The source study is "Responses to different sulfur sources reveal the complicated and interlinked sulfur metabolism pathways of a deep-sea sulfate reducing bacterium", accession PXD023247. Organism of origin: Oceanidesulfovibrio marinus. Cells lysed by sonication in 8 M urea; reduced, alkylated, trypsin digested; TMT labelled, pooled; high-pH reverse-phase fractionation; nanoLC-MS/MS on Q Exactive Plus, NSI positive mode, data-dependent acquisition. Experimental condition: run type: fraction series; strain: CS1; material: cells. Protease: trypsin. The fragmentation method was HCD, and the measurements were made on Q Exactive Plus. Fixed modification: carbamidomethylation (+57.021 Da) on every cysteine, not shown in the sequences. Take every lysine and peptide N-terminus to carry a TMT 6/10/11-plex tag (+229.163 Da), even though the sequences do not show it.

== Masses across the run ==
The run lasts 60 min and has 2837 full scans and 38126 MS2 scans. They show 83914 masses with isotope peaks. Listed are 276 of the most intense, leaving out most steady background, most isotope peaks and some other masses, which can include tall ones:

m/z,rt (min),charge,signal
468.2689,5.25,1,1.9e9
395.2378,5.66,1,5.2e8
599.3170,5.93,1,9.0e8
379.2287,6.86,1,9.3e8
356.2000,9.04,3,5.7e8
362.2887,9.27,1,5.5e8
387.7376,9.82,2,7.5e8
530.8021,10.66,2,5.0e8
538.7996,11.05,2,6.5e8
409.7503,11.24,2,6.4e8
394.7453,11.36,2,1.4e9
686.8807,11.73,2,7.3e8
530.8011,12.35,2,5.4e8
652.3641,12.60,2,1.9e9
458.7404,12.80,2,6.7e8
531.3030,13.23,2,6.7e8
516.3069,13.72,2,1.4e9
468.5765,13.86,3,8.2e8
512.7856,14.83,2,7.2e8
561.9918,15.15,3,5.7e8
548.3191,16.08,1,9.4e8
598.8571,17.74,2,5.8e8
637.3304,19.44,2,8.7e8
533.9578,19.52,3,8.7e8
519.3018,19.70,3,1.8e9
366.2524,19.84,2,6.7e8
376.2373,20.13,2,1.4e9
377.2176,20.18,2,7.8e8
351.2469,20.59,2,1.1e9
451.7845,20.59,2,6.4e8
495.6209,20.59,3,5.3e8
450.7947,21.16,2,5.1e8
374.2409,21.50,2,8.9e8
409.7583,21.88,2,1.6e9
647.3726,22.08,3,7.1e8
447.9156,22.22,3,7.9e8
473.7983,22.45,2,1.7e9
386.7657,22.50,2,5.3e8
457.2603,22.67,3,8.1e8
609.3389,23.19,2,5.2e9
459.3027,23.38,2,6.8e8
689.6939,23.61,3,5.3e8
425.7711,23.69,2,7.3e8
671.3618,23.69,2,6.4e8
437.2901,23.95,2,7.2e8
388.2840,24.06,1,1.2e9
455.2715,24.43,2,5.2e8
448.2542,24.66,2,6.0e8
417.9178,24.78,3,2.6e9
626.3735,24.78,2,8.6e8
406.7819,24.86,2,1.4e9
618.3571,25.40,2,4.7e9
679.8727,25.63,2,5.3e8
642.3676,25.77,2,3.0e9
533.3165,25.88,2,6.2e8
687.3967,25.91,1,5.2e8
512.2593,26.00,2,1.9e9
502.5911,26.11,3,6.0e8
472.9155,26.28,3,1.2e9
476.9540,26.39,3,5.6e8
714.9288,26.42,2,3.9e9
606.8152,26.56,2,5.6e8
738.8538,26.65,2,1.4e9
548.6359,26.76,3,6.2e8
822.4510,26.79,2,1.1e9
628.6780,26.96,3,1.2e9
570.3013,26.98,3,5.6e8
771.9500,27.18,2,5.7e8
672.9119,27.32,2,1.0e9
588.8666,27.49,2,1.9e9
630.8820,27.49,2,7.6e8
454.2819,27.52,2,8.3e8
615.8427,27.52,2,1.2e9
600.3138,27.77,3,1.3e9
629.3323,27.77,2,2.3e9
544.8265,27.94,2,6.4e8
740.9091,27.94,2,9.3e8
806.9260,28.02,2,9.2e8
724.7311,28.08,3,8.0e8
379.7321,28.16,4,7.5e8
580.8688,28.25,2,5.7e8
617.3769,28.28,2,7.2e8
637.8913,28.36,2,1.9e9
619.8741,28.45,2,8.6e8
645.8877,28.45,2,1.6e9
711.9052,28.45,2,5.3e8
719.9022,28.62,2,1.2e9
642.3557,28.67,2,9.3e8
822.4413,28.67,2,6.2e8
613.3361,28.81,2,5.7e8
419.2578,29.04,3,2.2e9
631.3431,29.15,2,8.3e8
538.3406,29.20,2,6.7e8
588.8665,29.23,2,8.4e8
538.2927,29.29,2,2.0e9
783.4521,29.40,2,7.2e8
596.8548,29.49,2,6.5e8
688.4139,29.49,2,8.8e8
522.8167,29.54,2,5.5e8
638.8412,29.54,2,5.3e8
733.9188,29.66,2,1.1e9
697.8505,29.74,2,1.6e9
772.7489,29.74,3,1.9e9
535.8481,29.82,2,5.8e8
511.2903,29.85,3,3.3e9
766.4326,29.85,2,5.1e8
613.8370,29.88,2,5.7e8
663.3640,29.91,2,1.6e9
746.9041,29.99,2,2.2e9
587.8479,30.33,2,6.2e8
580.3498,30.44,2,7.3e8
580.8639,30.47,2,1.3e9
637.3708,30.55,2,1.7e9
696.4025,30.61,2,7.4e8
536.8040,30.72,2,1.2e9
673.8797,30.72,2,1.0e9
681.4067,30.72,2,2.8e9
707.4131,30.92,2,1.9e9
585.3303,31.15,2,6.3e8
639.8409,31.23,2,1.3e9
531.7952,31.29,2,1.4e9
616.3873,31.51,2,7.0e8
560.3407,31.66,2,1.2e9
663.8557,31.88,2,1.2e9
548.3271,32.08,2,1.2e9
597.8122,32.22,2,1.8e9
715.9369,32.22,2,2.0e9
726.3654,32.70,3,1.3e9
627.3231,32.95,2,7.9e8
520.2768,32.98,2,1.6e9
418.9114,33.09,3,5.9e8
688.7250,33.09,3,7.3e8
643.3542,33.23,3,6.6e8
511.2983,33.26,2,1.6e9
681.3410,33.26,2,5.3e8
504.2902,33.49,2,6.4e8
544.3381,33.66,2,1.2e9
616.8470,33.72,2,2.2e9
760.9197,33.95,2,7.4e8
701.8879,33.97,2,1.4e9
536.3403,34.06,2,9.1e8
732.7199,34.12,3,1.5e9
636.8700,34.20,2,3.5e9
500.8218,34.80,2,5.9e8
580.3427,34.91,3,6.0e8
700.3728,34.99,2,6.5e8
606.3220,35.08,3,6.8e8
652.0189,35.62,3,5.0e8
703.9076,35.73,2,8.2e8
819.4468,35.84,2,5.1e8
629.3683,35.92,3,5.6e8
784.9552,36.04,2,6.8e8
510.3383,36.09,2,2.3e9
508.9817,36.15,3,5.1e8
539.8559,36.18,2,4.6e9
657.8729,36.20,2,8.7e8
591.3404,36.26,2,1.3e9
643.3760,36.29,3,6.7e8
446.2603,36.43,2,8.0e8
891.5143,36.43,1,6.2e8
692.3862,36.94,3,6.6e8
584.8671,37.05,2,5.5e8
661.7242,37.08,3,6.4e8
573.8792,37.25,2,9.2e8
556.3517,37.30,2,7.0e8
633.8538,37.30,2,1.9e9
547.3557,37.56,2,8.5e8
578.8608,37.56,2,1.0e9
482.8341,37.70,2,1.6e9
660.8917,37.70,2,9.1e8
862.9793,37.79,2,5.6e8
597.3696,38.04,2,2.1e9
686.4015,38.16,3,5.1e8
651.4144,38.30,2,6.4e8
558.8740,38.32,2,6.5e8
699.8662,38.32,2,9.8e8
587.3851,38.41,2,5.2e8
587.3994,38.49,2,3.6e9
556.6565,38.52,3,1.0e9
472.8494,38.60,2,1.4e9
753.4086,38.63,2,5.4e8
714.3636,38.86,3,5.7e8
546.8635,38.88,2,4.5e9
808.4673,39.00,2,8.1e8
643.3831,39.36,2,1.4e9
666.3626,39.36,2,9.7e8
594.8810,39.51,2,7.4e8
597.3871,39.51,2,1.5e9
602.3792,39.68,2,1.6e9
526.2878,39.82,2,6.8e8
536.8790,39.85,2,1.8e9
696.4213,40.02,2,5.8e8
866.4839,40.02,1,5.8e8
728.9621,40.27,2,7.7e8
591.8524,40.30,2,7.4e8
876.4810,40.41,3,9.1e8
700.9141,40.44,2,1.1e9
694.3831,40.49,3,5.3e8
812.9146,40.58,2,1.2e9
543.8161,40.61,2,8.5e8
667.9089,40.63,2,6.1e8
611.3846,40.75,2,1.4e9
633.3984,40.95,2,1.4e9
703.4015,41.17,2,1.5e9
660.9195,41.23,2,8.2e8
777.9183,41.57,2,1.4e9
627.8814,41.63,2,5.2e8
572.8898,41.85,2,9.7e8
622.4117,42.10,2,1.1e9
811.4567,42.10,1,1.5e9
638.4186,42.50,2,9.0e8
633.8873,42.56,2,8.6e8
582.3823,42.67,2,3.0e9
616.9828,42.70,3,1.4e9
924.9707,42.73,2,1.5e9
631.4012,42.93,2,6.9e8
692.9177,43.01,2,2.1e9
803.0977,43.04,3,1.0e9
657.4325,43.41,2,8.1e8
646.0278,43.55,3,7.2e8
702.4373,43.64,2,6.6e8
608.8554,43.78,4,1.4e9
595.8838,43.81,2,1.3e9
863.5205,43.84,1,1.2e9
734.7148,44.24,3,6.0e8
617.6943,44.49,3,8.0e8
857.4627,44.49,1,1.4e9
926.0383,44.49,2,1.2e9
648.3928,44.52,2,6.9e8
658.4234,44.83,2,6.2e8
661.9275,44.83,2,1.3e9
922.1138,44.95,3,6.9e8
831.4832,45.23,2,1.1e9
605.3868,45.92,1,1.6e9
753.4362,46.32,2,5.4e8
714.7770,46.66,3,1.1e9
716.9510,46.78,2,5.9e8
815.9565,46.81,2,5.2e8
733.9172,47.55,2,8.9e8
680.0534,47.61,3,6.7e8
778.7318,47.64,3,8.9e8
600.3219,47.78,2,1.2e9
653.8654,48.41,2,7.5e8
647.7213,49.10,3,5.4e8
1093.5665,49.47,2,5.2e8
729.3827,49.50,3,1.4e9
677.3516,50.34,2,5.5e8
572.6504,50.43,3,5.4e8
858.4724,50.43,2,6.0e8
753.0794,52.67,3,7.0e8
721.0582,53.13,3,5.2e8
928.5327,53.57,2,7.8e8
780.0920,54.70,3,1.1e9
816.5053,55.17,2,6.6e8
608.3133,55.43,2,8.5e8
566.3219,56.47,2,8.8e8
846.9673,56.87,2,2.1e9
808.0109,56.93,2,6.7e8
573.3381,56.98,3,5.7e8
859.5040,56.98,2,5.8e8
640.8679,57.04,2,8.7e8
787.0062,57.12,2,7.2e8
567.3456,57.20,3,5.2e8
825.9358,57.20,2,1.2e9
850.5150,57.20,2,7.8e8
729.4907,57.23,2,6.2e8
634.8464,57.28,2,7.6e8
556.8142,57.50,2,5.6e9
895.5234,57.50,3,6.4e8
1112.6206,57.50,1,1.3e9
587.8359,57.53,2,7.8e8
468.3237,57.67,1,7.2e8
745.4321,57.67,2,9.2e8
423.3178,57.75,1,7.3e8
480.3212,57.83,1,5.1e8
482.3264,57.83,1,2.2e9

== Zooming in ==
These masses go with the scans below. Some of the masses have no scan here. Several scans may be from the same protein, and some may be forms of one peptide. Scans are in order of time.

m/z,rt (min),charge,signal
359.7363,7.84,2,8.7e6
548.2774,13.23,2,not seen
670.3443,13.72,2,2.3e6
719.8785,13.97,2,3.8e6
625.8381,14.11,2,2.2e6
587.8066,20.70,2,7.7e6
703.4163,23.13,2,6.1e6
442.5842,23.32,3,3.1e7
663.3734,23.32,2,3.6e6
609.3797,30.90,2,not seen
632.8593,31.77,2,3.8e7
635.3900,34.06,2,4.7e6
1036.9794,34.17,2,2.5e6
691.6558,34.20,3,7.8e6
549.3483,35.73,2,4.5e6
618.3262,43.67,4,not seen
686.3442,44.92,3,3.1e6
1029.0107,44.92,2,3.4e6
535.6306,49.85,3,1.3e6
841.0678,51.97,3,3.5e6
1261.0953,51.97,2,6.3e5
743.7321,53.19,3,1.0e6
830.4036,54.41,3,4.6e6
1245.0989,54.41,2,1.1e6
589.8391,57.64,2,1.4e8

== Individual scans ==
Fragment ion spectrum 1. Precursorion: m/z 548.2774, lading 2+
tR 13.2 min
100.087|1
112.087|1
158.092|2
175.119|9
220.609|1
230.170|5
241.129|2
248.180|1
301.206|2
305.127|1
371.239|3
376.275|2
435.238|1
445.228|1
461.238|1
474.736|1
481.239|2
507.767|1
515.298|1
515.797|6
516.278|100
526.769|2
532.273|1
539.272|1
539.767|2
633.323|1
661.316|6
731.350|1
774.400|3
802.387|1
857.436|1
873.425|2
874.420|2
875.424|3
Matched peaks:
516.278  precursor-CH4SO(2+)
175.119  y1
661.316  b4
230.170  whole tag
774.400  b5
371.239  y3-CH4SO
158.092  y1-NH3
539.767  precursor-NH3(2+)
301.206  b1
112.087  imm. R-NH3
532.273  b3
633.323  a4
731.350  y6-CH4SO
539.272  precursor-H2O(2+)
435.238  y3
857.436  b6-CH4SO
461.238  b2
305.127  y2-NH3
Candidate sequences: {"ACAELM[+15.9949]R": "99%"}

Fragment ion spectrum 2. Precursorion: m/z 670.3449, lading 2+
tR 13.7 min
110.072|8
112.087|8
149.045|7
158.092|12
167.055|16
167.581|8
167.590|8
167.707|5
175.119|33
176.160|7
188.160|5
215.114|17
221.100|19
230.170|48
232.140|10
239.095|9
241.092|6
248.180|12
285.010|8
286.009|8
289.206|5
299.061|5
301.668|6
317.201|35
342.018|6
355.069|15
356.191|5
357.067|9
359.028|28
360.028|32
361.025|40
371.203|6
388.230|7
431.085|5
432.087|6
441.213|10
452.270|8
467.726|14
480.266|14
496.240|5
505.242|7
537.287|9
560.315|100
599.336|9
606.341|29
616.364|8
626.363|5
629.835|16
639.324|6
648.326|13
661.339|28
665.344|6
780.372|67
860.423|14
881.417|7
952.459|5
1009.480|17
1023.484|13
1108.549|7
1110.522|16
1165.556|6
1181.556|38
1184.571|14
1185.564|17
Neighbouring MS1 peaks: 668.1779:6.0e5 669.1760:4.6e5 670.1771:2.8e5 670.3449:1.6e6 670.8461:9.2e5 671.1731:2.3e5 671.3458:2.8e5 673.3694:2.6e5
Matched peaks:
560.315  y6
780.372  b6
230.170  whole tag
317.201  b1
175.119  y1
661.339  precursor-H2O(2+)
1009.480  b9
215.114  y2-NH3
480.266  b2
860.423  y10
1023.484  y11
158.092  y1-NH3
232.140  y2
537.287  b3
452.270  a2
112.087  imm. R-NH3
881.417  b7
388.230  y4
1108.549  b10
1165.556  b11
371.203  y4-NH3
665.344  b5
289.206  a1
952.459  b8
Candidate sequences: {"SYGGADTAGVGR": "99%"}

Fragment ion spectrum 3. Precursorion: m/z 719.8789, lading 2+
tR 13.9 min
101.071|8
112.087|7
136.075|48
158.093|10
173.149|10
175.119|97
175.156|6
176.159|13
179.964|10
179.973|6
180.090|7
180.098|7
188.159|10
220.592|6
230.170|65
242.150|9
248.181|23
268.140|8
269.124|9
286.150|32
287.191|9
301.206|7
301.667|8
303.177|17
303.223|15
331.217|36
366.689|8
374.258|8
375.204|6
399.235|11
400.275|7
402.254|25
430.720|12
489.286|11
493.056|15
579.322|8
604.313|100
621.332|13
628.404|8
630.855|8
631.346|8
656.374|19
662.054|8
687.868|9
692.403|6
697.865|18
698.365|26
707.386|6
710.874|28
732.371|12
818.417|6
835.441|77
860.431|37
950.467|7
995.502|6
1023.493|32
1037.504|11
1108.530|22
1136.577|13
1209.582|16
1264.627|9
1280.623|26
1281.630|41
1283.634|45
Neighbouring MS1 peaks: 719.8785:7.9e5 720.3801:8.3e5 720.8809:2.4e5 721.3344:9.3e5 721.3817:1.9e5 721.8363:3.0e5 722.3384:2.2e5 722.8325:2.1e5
Matched peaks:
604.313  b4
175.119  y1
835.441  y6
230.170  whole tag
136.075  imm. Y
860.431  b6
331.217  b1
1023.493  b7
286.150  y2-NH3
710.874  precursor-H2O(2+)
402.254  b2
1108.530  y9
303.177  y2
303.223  a1
1136.577  b8
732.371  b5
1037.504  y8
399.235  y3-NH3
489.286  b3
158.093  y1-NH3
1264.627  b9
242.150  IQ internal
579.322  y4
374.258  a2
101.071  imm. Q
950.467  y7
112.087  imm. R-NH3
818.417  y6-NH3
707.386  y5
995.502  a7
Candidate sequences: {"TASDQQYIQR": "99%"}

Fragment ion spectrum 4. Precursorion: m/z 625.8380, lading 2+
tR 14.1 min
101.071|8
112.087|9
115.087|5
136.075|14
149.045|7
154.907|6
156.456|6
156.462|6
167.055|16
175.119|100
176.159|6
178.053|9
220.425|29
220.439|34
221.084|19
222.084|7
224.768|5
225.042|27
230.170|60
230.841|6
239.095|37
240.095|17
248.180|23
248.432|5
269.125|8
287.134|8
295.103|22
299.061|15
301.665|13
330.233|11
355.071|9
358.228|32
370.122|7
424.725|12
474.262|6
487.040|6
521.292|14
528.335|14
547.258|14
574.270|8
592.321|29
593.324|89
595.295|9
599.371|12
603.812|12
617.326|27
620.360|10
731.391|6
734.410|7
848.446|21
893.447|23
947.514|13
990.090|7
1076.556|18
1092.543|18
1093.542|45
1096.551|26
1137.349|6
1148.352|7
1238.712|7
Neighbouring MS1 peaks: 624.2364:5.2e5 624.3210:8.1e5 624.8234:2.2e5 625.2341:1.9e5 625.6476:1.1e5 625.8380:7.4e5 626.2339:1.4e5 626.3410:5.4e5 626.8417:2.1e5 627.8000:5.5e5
Matched peaks:
175.119  y1
230.170  whole tag
358.228  b1
617.326  precursor-NH3(2+)
893.447  y7
848.446  b5
1076.556  b7
521.292  b2
136.075  imm. Y
947.514  b6
330.233  a1
620.360  b3
112.087  imm. R-NH3
287.134  y2-NH3
101.071  imm. Q
734.410  b4
Candidate sequences: {"QYVNNVER": "99%"}

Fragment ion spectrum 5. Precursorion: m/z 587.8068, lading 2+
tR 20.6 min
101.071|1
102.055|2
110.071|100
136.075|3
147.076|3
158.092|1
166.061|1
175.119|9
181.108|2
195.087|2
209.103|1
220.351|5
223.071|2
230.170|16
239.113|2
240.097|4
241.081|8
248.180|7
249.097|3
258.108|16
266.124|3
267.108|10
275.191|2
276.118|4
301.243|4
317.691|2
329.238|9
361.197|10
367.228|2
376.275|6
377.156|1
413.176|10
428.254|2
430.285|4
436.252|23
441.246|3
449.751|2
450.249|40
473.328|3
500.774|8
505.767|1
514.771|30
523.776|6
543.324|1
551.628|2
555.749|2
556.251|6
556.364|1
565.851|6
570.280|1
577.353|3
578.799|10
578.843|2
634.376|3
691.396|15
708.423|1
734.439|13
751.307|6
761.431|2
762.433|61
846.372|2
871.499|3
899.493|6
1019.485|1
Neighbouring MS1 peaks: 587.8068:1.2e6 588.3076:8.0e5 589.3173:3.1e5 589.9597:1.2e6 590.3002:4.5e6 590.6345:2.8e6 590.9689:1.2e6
Matched peaks:
110.071  imm. H
762.433  b6
450.249  b7(2+)
514.771  b8(2+)
258.108  y2-H2O
230.170  whole tag
691.396  b5
734.439  a6
413.176  y3
578.799  precursor-H2O(2+)
267.108  HE internal
329.238  b1
899.493  b7
301.243  a1
430.285  b2
276.118  y2
147.076  y1
441.246  b7-H2O(2+)
249.097  HE-H2O internal
577.353  b3
634.376  b4
871.499  a7
266.124  GAH internal
239.113  HE-CO internal
846.372  y8
181.108  AH-CO internal
102.055  imm. E
505.767  b8-H2O(2+)
101.071  imm. Q
209.103  AH internal
Candidate sequences: {"VTFGGAHEQ": "99%"}

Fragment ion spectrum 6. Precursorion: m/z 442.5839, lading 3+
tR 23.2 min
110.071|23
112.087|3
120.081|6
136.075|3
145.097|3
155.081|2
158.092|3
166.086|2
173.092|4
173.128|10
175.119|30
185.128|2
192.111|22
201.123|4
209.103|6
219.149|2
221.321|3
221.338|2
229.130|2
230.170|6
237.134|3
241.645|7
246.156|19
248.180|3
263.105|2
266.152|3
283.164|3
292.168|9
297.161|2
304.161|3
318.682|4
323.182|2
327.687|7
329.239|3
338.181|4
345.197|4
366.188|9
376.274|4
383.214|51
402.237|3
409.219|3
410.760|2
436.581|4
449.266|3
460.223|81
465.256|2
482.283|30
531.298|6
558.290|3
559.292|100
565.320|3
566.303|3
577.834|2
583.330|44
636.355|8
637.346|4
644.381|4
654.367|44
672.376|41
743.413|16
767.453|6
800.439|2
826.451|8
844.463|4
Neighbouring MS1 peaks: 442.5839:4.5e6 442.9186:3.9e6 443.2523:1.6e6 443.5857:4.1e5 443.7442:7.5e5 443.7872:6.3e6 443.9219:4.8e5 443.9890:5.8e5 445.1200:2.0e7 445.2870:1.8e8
Matched peaks:
559.292  b3
460.223  b2
383.214  y3
583.330  y5
654.367  y6
672.376  b4
175.119  y1
482.283  y4
110.071  imm. H
192.111  y3(2+)
246.156  y2
743.413  b5
173.128  TV-CO internal
366.188  y3-NH3
292.168  y5(2+)
636.355  y6-H2O
826.451  b6-H2O
241.645  y4(2+)
327.687  y6(2+)
531.298  a3
209.103  HA internal
230.170  whole tag
767.453  y7
338.181  TVH internal
644.381  a4
844.463  b6
318.682  y6-H2O(2+)
436.581  precursor-H2O(3+)
637.346  y6-NH3
345.197  b1
201.123  TV internal
173.092  AT internal
158.092  y1-NH3
409.219  ATVH internal
283.164  y5-H2O(2+)
566.303  y5-NH3
112.087  imm. R-NH3
145.097  AT-CO internal
565.320  y5-H2O
237.134  VH internal
465.256  y4-NH3
155.081  AT-H2O internal
229.130  y2-NH3
185.128  LA internal
Candidate sequences: {"DDVLATVHAR": "99%"}

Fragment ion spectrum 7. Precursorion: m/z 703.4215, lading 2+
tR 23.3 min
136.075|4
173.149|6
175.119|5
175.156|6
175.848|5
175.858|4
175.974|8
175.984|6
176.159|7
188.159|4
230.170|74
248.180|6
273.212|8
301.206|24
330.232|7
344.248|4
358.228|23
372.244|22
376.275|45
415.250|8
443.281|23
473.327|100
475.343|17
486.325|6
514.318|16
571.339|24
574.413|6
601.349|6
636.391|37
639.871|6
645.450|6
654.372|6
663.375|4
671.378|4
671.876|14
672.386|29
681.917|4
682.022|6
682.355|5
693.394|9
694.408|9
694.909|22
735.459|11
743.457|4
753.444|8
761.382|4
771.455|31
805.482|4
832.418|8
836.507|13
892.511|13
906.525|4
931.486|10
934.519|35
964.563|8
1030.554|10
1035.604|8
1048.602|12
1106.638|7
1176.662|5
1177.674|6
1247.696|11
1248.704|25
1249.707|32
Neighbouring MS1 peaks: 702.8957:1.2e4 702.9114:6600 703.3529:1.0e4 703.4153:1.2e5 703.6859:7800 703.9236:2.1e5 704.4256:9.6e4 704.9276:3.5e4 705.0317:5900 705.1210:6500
Matched peaks:
230.170  whole tag
376.275  y1
358.228  b1
475.343  y2
514.318  b3
892.511  y6
1048.602  y8
1030.554  b8
931.486  b7
694.408  precursor-H2O(2+)
415.250  b2
832.418  b6
330.232  a1
645.450  y4
574.413  y3
601.349  b4
486.325  a3
805.482  y5
761.382  b5
Candidate sequences: {"QGVSCAVVK": "90%"}

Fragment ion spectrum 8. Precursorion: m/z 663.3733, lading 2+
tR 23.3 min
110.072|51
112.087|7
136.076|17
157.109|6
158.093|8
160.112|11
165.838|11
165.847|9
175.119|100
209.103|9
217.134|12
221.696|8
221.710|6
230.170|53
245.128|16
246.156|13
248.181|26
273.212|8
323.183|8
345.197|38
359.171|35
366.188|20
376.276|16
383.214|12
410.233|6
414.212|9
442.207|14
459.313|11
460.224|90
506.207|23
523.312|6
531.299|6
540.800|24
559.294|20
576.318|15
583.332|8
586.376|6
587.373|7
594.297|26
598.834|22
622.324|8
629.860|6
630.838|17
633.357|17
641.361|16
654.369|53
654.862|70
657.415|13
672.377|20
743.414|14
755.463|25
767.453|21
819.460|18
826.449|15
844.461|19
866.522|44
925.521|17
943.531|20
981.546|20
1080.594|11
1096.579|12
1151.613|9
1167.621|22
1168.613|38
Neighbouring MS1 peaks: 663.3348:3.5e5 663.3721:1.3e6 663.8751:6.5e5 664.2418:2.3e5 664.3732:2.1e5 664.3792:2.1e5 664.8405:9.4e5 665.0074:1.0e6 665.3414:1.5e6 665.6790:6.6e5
Same neutral mass as scan 6, at another charge and at about the same time. Recurring here: scan 6's b5, b6, y1, y2, y3, y5, y6 and y7.
Matched peaks:
175.119  y1
460.224  b2
654.862  precursor-NH3(2+)
654.369  y6
230.170  whole tag
110.072  imm. H
866.522  y8
345.197  b1
540.800  b8(2+)
767.453  y7
559.294  b3
981.546  y9
672.377  b4
366.188  y3-NH3
943.531  b7
844.461  b6
925.521  b7-H2O
576.318  b9(2+)
826.449  b6-H2O
743.414  b5
246.156  y2
383.214  y3
1080.594  b8
209.103  HA internal
583.332  y5
158.093  y1-NH3
112.087  imm. R-NH3
531.299  a3
157.109  y1-H2O
Candidate sequences: {"DDVLATVHAR": "99%"}

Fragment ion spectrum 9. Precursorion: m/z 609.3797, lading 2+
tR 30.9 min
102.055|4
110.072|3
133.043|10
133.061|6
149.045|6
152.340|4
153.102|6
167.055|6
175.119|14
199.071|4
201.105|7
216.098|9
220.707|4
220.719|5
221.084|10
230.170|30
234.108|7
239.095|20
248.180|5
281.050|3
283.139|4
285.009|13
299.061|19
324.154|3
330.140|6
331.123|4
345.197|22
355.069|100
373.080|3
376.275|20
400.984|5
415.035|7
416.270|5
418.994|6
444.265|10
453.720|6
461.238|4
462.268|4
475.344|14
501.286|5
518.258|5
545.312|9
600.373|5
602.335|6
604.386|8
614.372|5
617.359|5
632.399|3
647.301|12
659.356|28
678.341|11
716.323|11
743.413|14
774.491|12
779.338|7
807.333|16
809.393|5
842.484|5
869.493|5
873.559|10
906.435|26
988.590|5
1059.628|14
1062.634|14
Matched peaks:
230.170  whole tag
345.197  b1
376.275  y1
475.344  y2
743.413  b5
774.491  y5
873.559  y6
444.265  b2
604.386  y3
501.286  b3
842.484  b6
600.373  precursor-H2O(2+)
416.270  a2
614.372  b4
102.055  imm. E
Candidate sequences: {"DVGLEVK": "99%"}
Another precursor seems to contribute: ACGECIPMSELSSR, charge 3, m/z 609.29; its peaks: y1 175.119, b2 461.238, y4 462.268, b3 518.258, b4 647.301, y6 678.341, b5 807.333, y8 906.435

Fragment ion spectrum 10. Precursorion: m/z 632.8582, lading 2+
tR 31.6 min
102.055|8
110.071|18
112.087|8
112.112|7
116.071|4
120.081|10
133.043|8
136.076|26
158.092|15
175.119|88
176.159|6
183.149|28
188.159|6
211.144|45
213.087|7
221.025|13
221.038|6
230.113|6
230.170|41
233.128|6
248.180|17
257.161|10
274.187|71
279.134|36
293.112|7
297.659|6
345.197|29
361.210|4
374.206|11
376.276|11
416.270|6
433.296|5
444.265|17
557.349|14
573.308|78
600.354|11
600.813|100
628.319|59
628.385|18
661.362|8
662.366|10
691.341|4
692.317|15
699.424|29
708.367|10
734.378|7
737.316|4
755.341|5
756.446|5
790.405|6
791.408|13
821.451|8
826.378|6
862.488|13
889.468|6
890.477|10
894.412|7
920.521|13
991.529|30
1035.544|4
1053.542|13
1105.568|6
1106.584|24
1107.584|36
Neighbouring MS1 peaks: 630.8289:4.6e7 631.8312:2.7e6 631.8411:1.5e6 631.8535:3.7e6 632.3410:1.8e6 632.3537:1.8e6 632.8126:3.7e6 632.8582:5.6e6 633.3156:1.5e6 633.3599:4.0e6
Matched peaks:
175.119  y1
274.187  y2
230.170  whole tag
991.529  b7
345.197  b1
699.424  b5
136.076  imm. Y
628.385  b4
444.265  b2
158.092  y1-NH3
557.349  b3
862.488  b6
920.521  y8
257.161  y2-NH3
708.367  y6
112.087  imm. R-NH3
821.451  y7
102.055  imm. E
416.270  a2
691.341  y6-NH3
Candidate sequences: {"DVIAAYEVR": "99%"}

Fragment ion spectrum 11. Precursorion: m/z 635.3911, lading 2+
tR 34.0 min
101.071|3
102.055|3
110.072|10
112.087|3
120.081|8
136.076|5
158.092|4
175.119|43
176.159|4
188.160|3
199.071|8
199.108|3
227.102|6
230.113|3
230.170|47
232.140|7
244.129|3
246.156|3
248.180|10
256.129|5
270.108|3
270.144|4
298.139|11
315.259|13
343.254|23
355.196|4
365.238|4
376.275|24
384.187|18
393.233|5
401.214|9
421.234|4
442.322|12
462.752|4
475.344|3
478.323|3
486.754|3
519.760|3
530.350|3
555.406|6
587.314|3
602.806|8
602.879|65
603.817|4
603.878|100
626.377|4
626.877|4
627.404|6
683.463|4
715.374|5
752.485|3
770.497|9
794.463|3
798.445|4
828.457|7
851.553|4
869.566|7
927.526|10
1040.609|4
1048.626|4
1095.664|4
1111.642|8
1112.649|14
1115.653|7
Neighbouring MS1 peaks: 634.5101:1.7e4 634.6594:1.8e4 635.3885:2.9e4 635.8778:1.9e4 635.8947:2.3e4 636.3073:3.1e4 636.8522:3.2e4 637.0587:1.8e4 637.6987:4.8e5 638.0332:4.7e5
Matched peaks:
230.170  whole tag
175.119  y1
343.254  b1
384.187  y3-NH3
315.259  a1
442.322  b2
927.526  y8
401.214  y3
770.497  b5
869.566  b6
828.457  y7
555.406  b3
715.374  y6
158.092  y1-NH3
626.877  precursor-NH3(2+)
683.463  b4
1095.664  b8
851.553  b6-H2O
112.087  imm. R-NH3
752.485  b5-H2O
587.314  y5
102.055  imm. E
101.071  imm. Q
Candidate sequences: {"LVLQSVPER": "99%"}

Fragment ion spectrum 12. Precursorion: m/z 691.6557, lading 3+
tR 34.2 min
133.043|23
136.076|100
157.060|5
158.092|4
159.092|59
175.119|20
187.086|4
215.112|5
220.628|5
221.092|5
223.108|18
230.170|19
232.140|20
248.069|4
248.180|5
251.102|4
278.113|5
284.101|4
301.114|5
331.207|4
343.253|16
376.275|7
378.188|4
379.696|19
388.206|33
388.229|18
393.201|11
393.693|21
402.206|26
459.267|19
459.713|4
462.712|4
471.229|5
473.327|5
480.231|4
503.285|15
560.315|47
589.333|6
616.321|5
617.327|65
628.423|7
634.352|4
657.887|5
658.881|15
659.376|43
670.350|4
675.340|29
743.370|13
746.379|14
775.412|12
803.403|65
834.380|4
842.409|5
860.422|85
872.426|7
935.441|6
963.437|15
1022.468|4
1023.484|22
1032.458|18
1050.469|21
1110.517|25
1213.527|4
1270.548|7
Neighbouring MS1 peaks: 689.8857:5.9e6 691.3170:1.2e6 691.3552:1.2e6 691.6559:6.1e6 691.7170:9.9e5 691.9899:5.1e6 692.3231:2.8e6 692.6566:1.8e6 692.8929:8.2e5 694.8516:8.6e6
Compared with scan 2, the neutral mass is about 733.27 Da heavier. The peaks in common include that scan's y1, y2, y4, y6, y10 and y11. Moved by the same mass: that scan's b1 to 1050.469 (b6 here), b2 to 1213.527 (b7 here), b3 to 1270.548 (b8 here).
Matched peaks:
136.076  imm. Y
860.422  y10
617.327  b3
803.403  b4
159.092  imm. W
560.315  y6
675.340  y7
402.206  y9(2+)
1110.517  y12
133.043  imm. C(cam)
1023.484  y11
1050.469  b6
393.693  y9-NH3(2+)
175.119  y1
232.140  y2
459.267  y5
230.170  whole tag
1032.458  b6-H2O
223.108  SY-CO internal
388.229  y4
343.253  b1
963.437  b5
503.285  b2
746.379  y8
775.412  a4
393.201  y9-H2O(2+)
1270.548  b8
935.441  a5
589.333  a3
221.092  YG internal
301.114  GGAD internal
278.113  YGG internal
842.409  y10-H2O
215.112  y2-NH3
331.207  y3
1213.527  b7
248.069  CS internal
251.102  SY internal
158.092  y1-NH3
1022.468  a6
Candidate sequences: {"LCNWCSYGGADTAGVGR": "99%"}

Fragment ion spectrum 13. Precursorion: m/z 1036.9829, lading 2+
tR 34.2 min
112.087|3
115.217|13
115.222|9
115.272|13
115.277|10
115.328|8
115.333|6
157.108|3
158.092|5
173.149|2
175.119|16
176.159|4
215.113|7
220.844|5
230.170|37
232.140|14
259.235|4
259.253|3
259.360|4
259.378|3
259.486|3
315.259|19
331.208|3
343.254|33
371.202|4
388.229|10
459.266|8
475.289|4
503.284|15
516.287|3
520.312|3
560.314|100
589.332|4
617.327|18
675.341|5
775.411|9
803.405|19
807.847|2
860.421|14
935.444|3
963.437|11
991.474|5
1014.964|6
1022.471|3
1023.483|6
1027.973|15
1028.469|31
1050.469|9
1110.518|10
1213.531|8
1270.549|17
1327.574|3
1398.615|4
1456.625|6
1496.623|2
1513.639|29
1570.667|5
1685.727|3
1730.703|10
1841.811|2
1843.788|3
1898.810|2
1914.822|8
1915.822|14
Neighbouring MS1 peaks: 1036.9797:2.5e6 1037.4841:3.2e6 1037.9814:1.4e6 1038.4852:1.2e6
The same neutral mass as scan 12, at another charge and at about the same time. The peaks in common include scan 12's y3, y4, y5, y6, y7, y10, y11 and y12.
Matched peaks:
560.314  y6
230.170  whole tag
343.254  b1
1028.469  precursor-NH3(2+)
1513.639  b11
803.405  b4
315.259  a1
617.327  b3
1270.549  b8
175.119  y1
1027.973  precursor-H2O(2+)
503.284  b2
860.421  y10
232.140  y2
963.437  b5
388.229  y4
1110.518  y12
1730.703  y16
775.411  a4
1050.469  b6
1213.531  b7
459.266  y5
215.113  y2-NH3
1456.625  y14
1023.483  y11
1570.667  y15
675.341  y7
158.092  y1-NH3
589.332  a3
475.289  a2
1398.615  b10
371.202  y4-NH3
157.108  y1-H2O
935.444  a5
331.208  y3
1685.727  b13
112.087  imm. R-NH3
1327.574  b9
1022.471  a6
1841.811  b15
1496.623  b11-NH3
Candidate sequences: {"LCNWCSYGGADTAGVGR": "99%"}

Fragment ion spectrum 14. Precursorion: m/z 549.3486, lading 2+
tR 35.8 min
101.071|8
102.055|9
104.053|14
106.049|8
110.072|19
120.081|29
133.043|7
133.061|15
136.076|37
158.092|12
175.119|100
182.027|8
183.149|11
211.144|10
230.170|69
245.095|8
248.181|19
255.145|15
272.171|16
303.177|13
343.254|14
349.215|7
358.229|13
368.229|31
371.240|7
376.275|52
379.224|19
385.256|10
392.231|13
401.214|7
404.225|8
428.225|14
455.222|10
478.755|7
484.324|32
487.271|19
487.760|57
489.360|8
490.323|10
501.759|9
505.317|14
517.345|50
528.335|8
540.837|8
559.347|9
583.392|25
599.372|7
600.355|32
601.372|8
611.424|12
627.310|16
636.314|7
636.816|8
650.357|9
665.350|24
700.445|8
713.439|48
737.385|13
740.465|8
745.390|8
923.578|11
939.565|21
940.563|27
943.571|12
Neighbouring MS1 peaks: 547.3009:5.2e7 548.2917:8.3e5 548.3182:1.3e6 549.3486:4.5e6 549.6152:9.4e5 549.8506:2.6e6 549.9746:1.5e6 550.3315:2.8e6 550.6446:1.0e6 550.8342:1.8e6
Matched peaks:
175.119  y1
230.170  whole tag
713.439  b4
600.355  b3
368.229  y3-NH3
487.271  b2
358.229  b1
158.092  y1-NH3
611.424  y5
923.578  b6
385.256  y3
102.055  imm. E
540.837  precursor-NH3(2+)
740.465  y6
101.071  imm. Q
Candidate sequences: {"QELLPLR": "95%"}

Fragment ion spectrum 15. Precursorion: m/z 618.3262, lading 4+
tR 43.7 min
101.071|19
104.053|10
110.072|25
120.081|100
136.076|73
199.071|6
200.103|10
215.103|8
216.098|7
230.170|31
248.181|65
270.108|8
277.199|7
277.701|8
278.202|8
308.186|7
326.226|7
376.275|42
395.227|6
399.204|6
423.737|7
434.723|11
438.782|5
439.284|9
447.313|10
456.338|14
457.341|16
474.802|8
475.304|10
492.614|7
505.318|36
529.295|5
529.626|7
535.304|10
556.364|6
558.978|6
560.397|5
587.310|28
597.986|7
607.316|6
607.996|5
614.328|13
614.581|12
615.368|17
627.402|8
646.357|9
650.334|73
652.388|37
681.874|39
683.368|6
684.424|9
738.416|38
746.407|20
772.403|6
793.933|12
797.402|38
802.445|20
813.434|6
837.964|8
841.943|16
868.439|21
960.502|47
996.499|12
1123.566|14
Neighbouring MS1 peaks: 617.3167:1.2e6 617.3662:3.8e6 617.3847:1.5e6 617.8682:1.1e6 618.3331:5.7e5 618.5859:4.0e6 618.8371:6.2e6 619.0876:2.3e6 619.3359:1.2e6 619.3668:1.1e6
Matched peaks: none made
Candidate sequences: none found

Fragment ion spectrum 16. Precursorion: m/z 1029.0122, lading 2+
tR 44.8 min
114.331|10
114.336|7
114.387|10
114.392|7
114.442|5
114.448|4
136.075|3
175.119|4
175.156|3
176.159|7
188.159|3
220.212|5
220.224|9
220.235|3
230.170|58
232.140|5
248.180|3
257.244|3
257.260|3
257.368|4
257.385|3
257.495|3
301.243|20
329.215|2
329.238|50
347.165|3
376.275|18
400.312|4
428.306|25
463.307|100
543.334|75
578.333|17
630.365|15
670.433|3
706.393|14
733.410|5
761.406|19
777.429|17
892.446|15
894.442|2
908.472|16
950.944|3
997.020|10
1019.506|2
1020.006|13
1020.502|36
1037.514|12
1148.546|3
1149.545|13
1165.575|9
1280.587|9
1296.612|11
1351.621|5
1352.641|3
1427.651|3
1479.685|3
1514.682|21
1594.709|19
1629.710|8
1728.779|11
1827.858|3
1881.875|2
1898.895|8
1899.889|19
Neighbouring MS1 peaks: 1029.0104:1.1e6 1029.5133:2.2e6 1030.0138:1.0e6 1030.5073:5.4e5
Matched peaks:
463.307  y2
543.334  b3
230.170  whole tag
329.238  b1
1020.502  b7
428.306  b2
1514.682  y11
301.243  a1
761.406  b5
1594.709  b12
376.275  y1
777.429  y5
578.333  y3
908.472  y6
630.365  b4
892.446  b6
706.393  y4
1020.006  precursor-H2O(2+)
1149.545  b8
1037.514  y7
1728.779  y13
1296.612  y9
1280.587  b9
1165.575  y8
1629.710  y12
733.410  a5
1351.621  b10
400.312  a2
1427.651  y10
1148.546  y8-NH3
1479.685  b11
1019.506  y7-H2O
Candidate sequences: {"VVDSMMQEMAQDSK": "99%"}

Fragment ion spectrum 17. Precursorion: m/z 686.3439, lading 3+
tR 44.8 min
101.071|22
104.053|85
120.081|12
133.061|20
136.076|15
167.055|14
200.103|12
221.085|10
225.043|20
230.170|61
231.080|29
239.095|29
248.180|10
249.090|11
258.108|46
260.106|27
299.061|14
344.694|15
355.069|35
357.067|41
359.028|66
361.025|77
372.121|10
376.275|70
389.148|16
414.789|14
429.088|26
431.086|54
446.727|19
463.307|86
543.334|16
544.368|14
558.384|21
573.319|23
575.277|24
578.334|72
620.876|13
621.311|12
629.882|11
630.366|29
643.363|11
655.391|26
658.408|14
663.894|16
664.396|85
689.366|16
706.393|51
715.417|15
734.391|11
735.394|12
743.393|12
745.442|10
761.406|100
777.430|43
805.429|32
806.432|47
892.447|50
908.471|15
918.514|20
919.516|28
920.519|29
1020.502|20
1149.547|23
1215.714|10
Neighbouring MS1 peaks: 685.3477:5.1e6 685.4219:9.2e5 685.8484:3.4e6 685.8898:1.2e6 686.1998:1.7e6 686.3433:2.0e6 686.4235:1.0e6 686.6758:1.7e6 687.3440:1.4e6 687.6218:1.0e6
Same neutral mass as scan 16, in a different charge state and at about the same time. Recurring here: that scan's b7, b8, y1, y2, y3, y4, y5 and y6.
Matched peaks:
761.406  b5
463.307  y2
104.053  imm. M
578.334  y3
376.275  y1
230.170  whole tag
706.393  y4
892.447  b6
777.430  y5
630.366  b4
1149.547  b8
101.071  imm. Q
1020.502  b7
689.366  y4-NH3
543.334  b3
389.148  MQE internal
344.694  y4-H2O(2+)
908.471  y6
743.393  b5-H2O
Candidate sequences: {"VVDSMMQEMAQDSK": "99%"}

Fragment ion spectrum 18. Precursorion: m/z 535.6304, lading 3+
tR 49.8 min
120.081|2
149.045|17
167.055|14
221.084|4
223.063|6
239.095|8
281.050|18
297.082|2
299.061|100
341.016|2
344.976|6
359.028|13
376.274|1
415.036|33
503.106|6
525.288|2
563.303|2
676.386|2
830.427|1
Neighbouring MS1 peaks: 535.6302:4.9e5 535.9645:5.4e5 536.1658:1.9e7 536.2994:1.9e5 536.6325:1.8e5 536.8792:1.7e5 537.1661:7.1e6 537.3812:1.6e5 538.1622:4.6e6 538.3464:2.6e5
Matched peaks:
676.386  b4
563.303  b3
120.081  imm. F
525.288  y5
830.427  y8
Candidate sequences: {"FADLVSAFGVGHR": "90%"}

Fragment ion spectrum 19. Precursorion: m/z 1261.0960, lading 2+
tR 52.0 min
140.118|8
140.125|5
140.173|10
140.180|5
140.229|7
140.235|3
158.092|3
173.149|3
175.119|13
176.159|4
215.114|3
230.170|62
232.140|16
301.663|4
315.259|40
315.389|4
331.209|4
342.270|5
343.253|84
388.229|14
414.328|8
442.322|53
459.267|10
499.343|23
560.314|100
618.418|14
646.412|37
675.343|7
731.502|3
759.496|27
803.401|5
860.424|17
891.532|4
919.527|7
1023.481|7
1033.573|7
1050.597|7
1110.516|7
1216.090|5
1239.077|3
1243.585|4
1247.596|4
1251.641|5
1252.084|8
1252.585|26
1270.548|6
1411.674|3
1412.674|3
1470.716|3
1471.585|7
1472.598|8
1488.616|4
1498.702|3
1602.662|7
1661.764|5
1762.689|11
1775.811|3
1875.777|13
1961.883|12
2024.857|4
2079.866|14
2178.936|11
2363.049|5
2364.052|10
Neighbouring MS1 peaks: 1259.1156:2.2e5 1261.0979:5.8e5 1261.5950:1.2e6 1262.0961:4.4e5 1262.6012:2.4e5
Relative to scan 13, this peptide measures about 448.23 Da heavier. The peaks in common include scan 13's y3, y4, y5, y6, y7, y10, y11 and y12. Shifted by that mass: that scan's b4 to 1251.641 (b8 here), b5 to 1411.674 (b9 here), b6 to 1498.702 (b10 here), b7 to 1661.764 (b11 here), b9 to 1775.811 (b13 here).
Matched peaks:
560.314  y6
343.253  b1
230.170  whole tag
442.322  b2
315.259  a1
646.412  b4
759.496  b5
1252.585  precursor-NH3(2+)
499.343  b3
860.424  y10
232.140  y2
388.229  y4
618.418  a4
2079.866  y19
175.119  y1
1875.777  y17
1961.883  b15
2178.936  y20
1762.689  y16
459.267  y5
1472.598  y14-NH3 13C
414.328  a2
1252.084  precursor-H2O(2+)
1471.585  y14-NH3
1033.573  b7
1602.662  y15
1023.481  y11
675.343  y7
1110.516  y12
919.527  b6
1270.548  y13
1251.641  b8
1661.764  b11
803.401  y9
891.532  a6
1488.616  y14
331.209  y3
731.502  a5
158.092  y1-NH3
215.114  y2-NH3
1498.702  b10
1412.674  b9 13C
1775.811  b13
1470.716  a10
1411.674  b9
Candidate sequences: {"IVGFLCNW[+31.9898]CSYGGADTAGVGR": "90%"}

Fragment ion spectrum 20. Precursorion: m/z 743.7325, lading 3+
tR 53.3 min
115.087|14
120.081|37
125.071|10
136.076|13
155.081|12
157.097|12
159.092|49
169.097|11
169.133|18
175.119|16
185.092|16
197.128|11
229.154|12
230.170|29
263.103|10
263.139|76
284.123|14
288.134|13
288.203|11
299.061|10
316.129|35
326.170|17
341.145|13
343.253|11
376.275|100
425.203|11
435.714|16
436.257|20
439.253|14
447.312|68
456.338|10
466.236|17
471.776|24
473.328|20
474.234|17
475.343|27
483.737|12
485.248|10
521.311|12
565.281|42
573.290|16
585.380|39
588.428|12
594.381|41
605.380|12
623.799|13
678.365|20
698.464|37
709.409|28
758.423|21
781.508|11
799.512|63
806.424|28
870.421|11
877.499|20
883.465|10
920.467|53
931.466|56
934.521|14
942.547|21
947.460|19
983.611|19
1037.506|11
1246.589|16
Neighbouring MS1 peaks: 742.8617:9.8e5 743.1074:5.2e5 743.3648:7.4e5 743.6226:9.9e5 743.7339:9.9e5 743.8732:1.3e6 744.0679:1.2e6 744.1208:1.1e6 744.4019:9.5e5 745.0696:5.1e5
Matched peaks: none made
Candidate sequences: unidentified

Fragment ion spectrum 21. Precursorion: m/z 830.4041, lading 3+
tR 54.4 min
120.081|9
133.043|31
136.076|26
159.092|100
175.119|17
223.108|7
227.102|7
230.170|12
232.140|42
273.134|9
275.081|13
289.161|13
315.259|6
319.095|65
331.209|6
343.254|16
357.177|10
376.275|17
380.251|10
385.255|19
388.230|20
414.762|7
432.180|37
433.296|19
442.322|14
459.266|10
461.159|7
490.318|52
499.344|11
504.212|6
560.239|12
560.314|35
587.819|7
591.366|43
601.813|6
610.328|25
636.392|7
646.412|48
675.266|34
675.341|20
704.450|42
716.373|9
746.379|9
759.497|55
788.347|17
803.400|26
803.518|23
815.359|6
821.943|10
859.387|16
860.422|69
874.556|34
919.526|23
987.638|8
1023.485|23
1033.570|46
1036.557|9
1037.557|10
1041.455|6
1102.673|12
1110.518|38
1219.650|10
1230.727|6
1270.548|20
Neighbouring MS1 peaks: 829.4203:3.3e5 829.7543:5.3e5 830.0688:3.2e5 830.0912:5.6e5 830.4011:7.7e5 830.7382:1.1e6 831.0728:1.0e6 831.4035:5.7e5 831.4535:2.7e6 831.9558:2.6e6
Compared with scan 19, this peptide measures about 31.99 Da lighter. The peaks in common include that scan's y5, y6, y7, y9, y10, y11, y12 and y13. Moved by the same mass: that scan's b8 to 1219.650.
Matched peaks:
159.092  imm. W
860.422  y10
759.497  b5
646.412  b4
1033.570  b7
232.140  y2
1110.518  y12
560.314  y6
133.043  imm. C(cam)
136.076  imm. Y
803.400  y9
919.526  b6
1023.485  y11
1270.548  y13
675.341  y7
388.230  y4
175.119  y1
343.254  b1
442.322  b2
275.081  CN internal
230.170  whole tag
499.344  b3
459.266  y5
1219.650  b8
746.379  y8
120.081  imm. F
461.159  CNW internal
331.209  y3
315.259  a1
Candidate sequences: {"IVGFLCNWCSYGGADTAGVGR": "99%"}

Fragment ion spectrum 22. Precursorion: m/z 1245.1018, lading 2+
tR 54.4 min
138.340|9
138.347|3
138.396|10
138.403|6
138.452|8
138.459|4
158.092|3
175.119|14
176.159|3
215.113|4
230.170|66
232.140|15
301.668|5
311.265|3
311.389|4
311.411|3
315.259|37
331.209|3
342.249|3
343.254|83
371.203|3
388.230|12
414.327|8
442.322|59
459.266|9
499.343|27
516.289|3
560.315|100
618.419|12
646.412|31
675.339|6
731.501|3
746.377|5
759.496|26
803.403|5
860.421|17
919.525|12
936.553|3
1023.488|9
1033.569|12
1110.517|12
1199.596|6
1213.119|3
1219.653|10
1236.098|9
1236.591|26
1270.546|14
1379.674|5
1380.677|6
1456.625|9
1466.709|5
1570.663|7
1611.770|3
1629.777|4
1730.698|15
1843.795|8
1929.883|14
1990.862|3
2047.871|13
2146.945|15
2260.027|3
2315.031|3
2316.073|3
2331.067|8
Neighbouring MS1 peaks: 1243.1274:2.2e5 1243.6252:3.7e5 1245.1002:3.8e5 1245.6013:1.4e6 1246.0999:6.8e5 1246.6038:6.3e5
Same neutral mass as scan 21, in a different charge state and at about the same time. Shared peaks include that scan's y6, y7, y8, y9, y10, y11, y12 and y13.
Matched peaks:
560.315  y6
343.254  b1
230.170  whole tag
442.322  b2
315.259  a1
646.412  b4
499.343  b3
1236.591  precursor-NH3(2+)
759.496  b5
860.421  y10
2146.945  y20
1730.698  y16
232.140  y2
175.119  y1
1270.546  y13
1929.883  b15
2047.871  y19
1033.569  b7
388.230  y4
919.525  b6
1110.517  y12
618.419  a4
1219.653  b8
1236.098  precursor-H2O(2+)
459.266  y5
1456.625  y14
1023.488  y11
1843.795  y17
414.327  a2
1570.663  y15
675.339  y7
1380.677  b9 13C
803.403  y9
1466.709  b10
1379.674  b9
746.377  y8
1629.777  b11
215.113  y2-NH3
1990.862  y18
731.501  a5
371.203  y4-NH3
331.209  y3
1611.770  b11-H2O
158.092  y1-NH3
Candidate sequences: {"IVGFLCNWCSYGGADTAGVGR": "99%"}

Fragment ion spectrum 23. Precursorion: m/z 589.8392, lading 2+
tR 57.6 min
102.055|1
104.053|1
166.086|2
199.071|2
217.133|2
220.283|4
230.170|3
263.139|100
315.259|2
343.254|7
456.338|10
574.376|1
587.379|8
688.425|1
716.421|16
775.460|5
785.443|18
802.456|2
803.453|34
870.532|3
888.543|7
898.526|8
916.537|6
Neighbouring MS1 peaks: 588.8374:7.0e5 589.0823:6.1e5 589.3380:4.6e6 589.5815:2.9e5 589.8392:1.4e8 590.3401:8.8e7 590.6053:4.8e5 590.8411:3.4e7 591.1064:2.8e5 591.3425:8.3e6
Matched peaks: none made
Candidate sequences: unassigned

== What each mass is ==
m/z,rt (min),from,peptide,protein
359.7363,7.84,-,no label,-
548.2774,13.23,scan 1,ACAELM[+15.9949]R,CobW/HypB/UreG nucleotide-binding domain-containing protein (A0ABX6NH10)
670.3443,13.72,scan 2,SYGGADTAGVGR,Hydrogenase iron-sulfur subunit (A0A6P1ZBX7)
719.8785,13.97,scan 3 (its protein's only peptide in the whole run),TASDQQYIQR,prmA (rests on one peptide)
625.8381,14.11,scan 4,QYVNNVER,histidine kinase (A0ABX6NEN0)
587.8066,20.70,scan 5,VTFGGAHEQ,CobW/HypB/UreG nucleotide-binding domain-containing protein (A0ABX6NH10)
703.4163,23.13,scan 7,QGVSCAVVK,CobW/HypB/UreG nucleotide-binding domain-containing protein (A0ABX6NH10)
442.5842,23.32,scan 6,DDVLATVHAR,HhH-GPD domain-containing protein (A0ABX6NLH2)
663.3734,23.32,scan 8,DDVLATVHAR,HhH-GPD domain-containing protein (A0ABX6NLH2)
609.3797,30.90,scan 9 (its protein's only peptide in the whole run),DVGLEVK,Pseudouridine synthase (A0A6P1ZKE2) (rests on one peptide)
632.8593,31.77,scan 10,DVIAAYEVR,glpA
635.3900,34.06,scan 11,LVLQSVPER,histidine kinase (A0ABX6NEN0)
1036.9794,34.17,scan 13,LCNWCSYGGADTAGVGR,Hydrogenase iron-sulfur subunit (A0A6P1ZBX7)
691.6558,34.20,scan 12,LCNWCSYGGADTAGVGR,Hydrogenase iron-sulfur subunit (A0A6P1ZBX7)
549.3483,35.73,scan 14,QELLPLR,histidine kinase (A0ABX6NEN0)
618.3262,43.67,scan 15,no label,-
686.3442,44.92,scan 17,VVDSMMQEMAQDSK,glpA
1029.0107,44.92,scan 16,VVDSMMQEMAQDSK,glpA
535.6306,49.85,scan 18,FADLVSAFGVGHR,HhH-GPD domain-containing protein (A0ABX6NLH2)
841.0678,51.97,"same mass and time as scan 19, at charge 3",IVGFLCNW[+31.9898]CSYGGADTAGVGR,Hydrogenase iron-sulfur subunit (A0A6P1ZBX7)
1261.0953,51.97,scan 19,IVGFLCNW[+31.9898]CSYGGADTAGVGR,Hydrogenase iron-sulfur subunit (A0A6P1ZBX7)
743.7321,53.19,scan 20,no label,-
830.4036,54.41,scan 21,IVGFLCNWCSYGGADTAGVGR,Hydrogenase iron-sulfur subunit (A0A6P1ZBX7)
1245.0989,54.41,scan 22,IVGFLCNWCSYGGADTAGVGR,Hydrogenase iron-sulfur subunit (A0A6P1ZBX7)
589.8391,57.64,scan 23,no label,-

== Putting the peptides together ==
- Scans 1, 5 and 7: 3 peptides of CobW/HypB/UreG nucleotide-binding domain-containing protein (E8L03_11715, A0ABX6NH10). These scans cover residues 21-36 and 225-233 of its 233 residues.
- Scans 2, 12, 13, 19, 21 and 22: 3 peptides of Hydrogenase iron-sulfur subunit (DQK91_21725, A0A6P1ZBX7). These scans cover residues 11-31 of its 171 residues.
- Scans 4, 11 and 14: 3 peptides of histidine kinase (E8L03_08800, A0ABX6NEN0). These scans cover residues 38-45, 78-86 and 159-165 of its 495 residues.
- Scans 6, 8 and 18: 2 peptides of HhH-GPD domain-containing protein (E8L03_16755, A0ABX6NLH2). These scans cover residues 111-120 and 237-249 of its 303 residues.
- Scans 10, 16 and 17: 2 peptides of Glycerol-3-phosphate dehydrogenase (glpA, A0ABX6NLC3). These scans cover residues 133-141 and 428-441 of its 527 residues.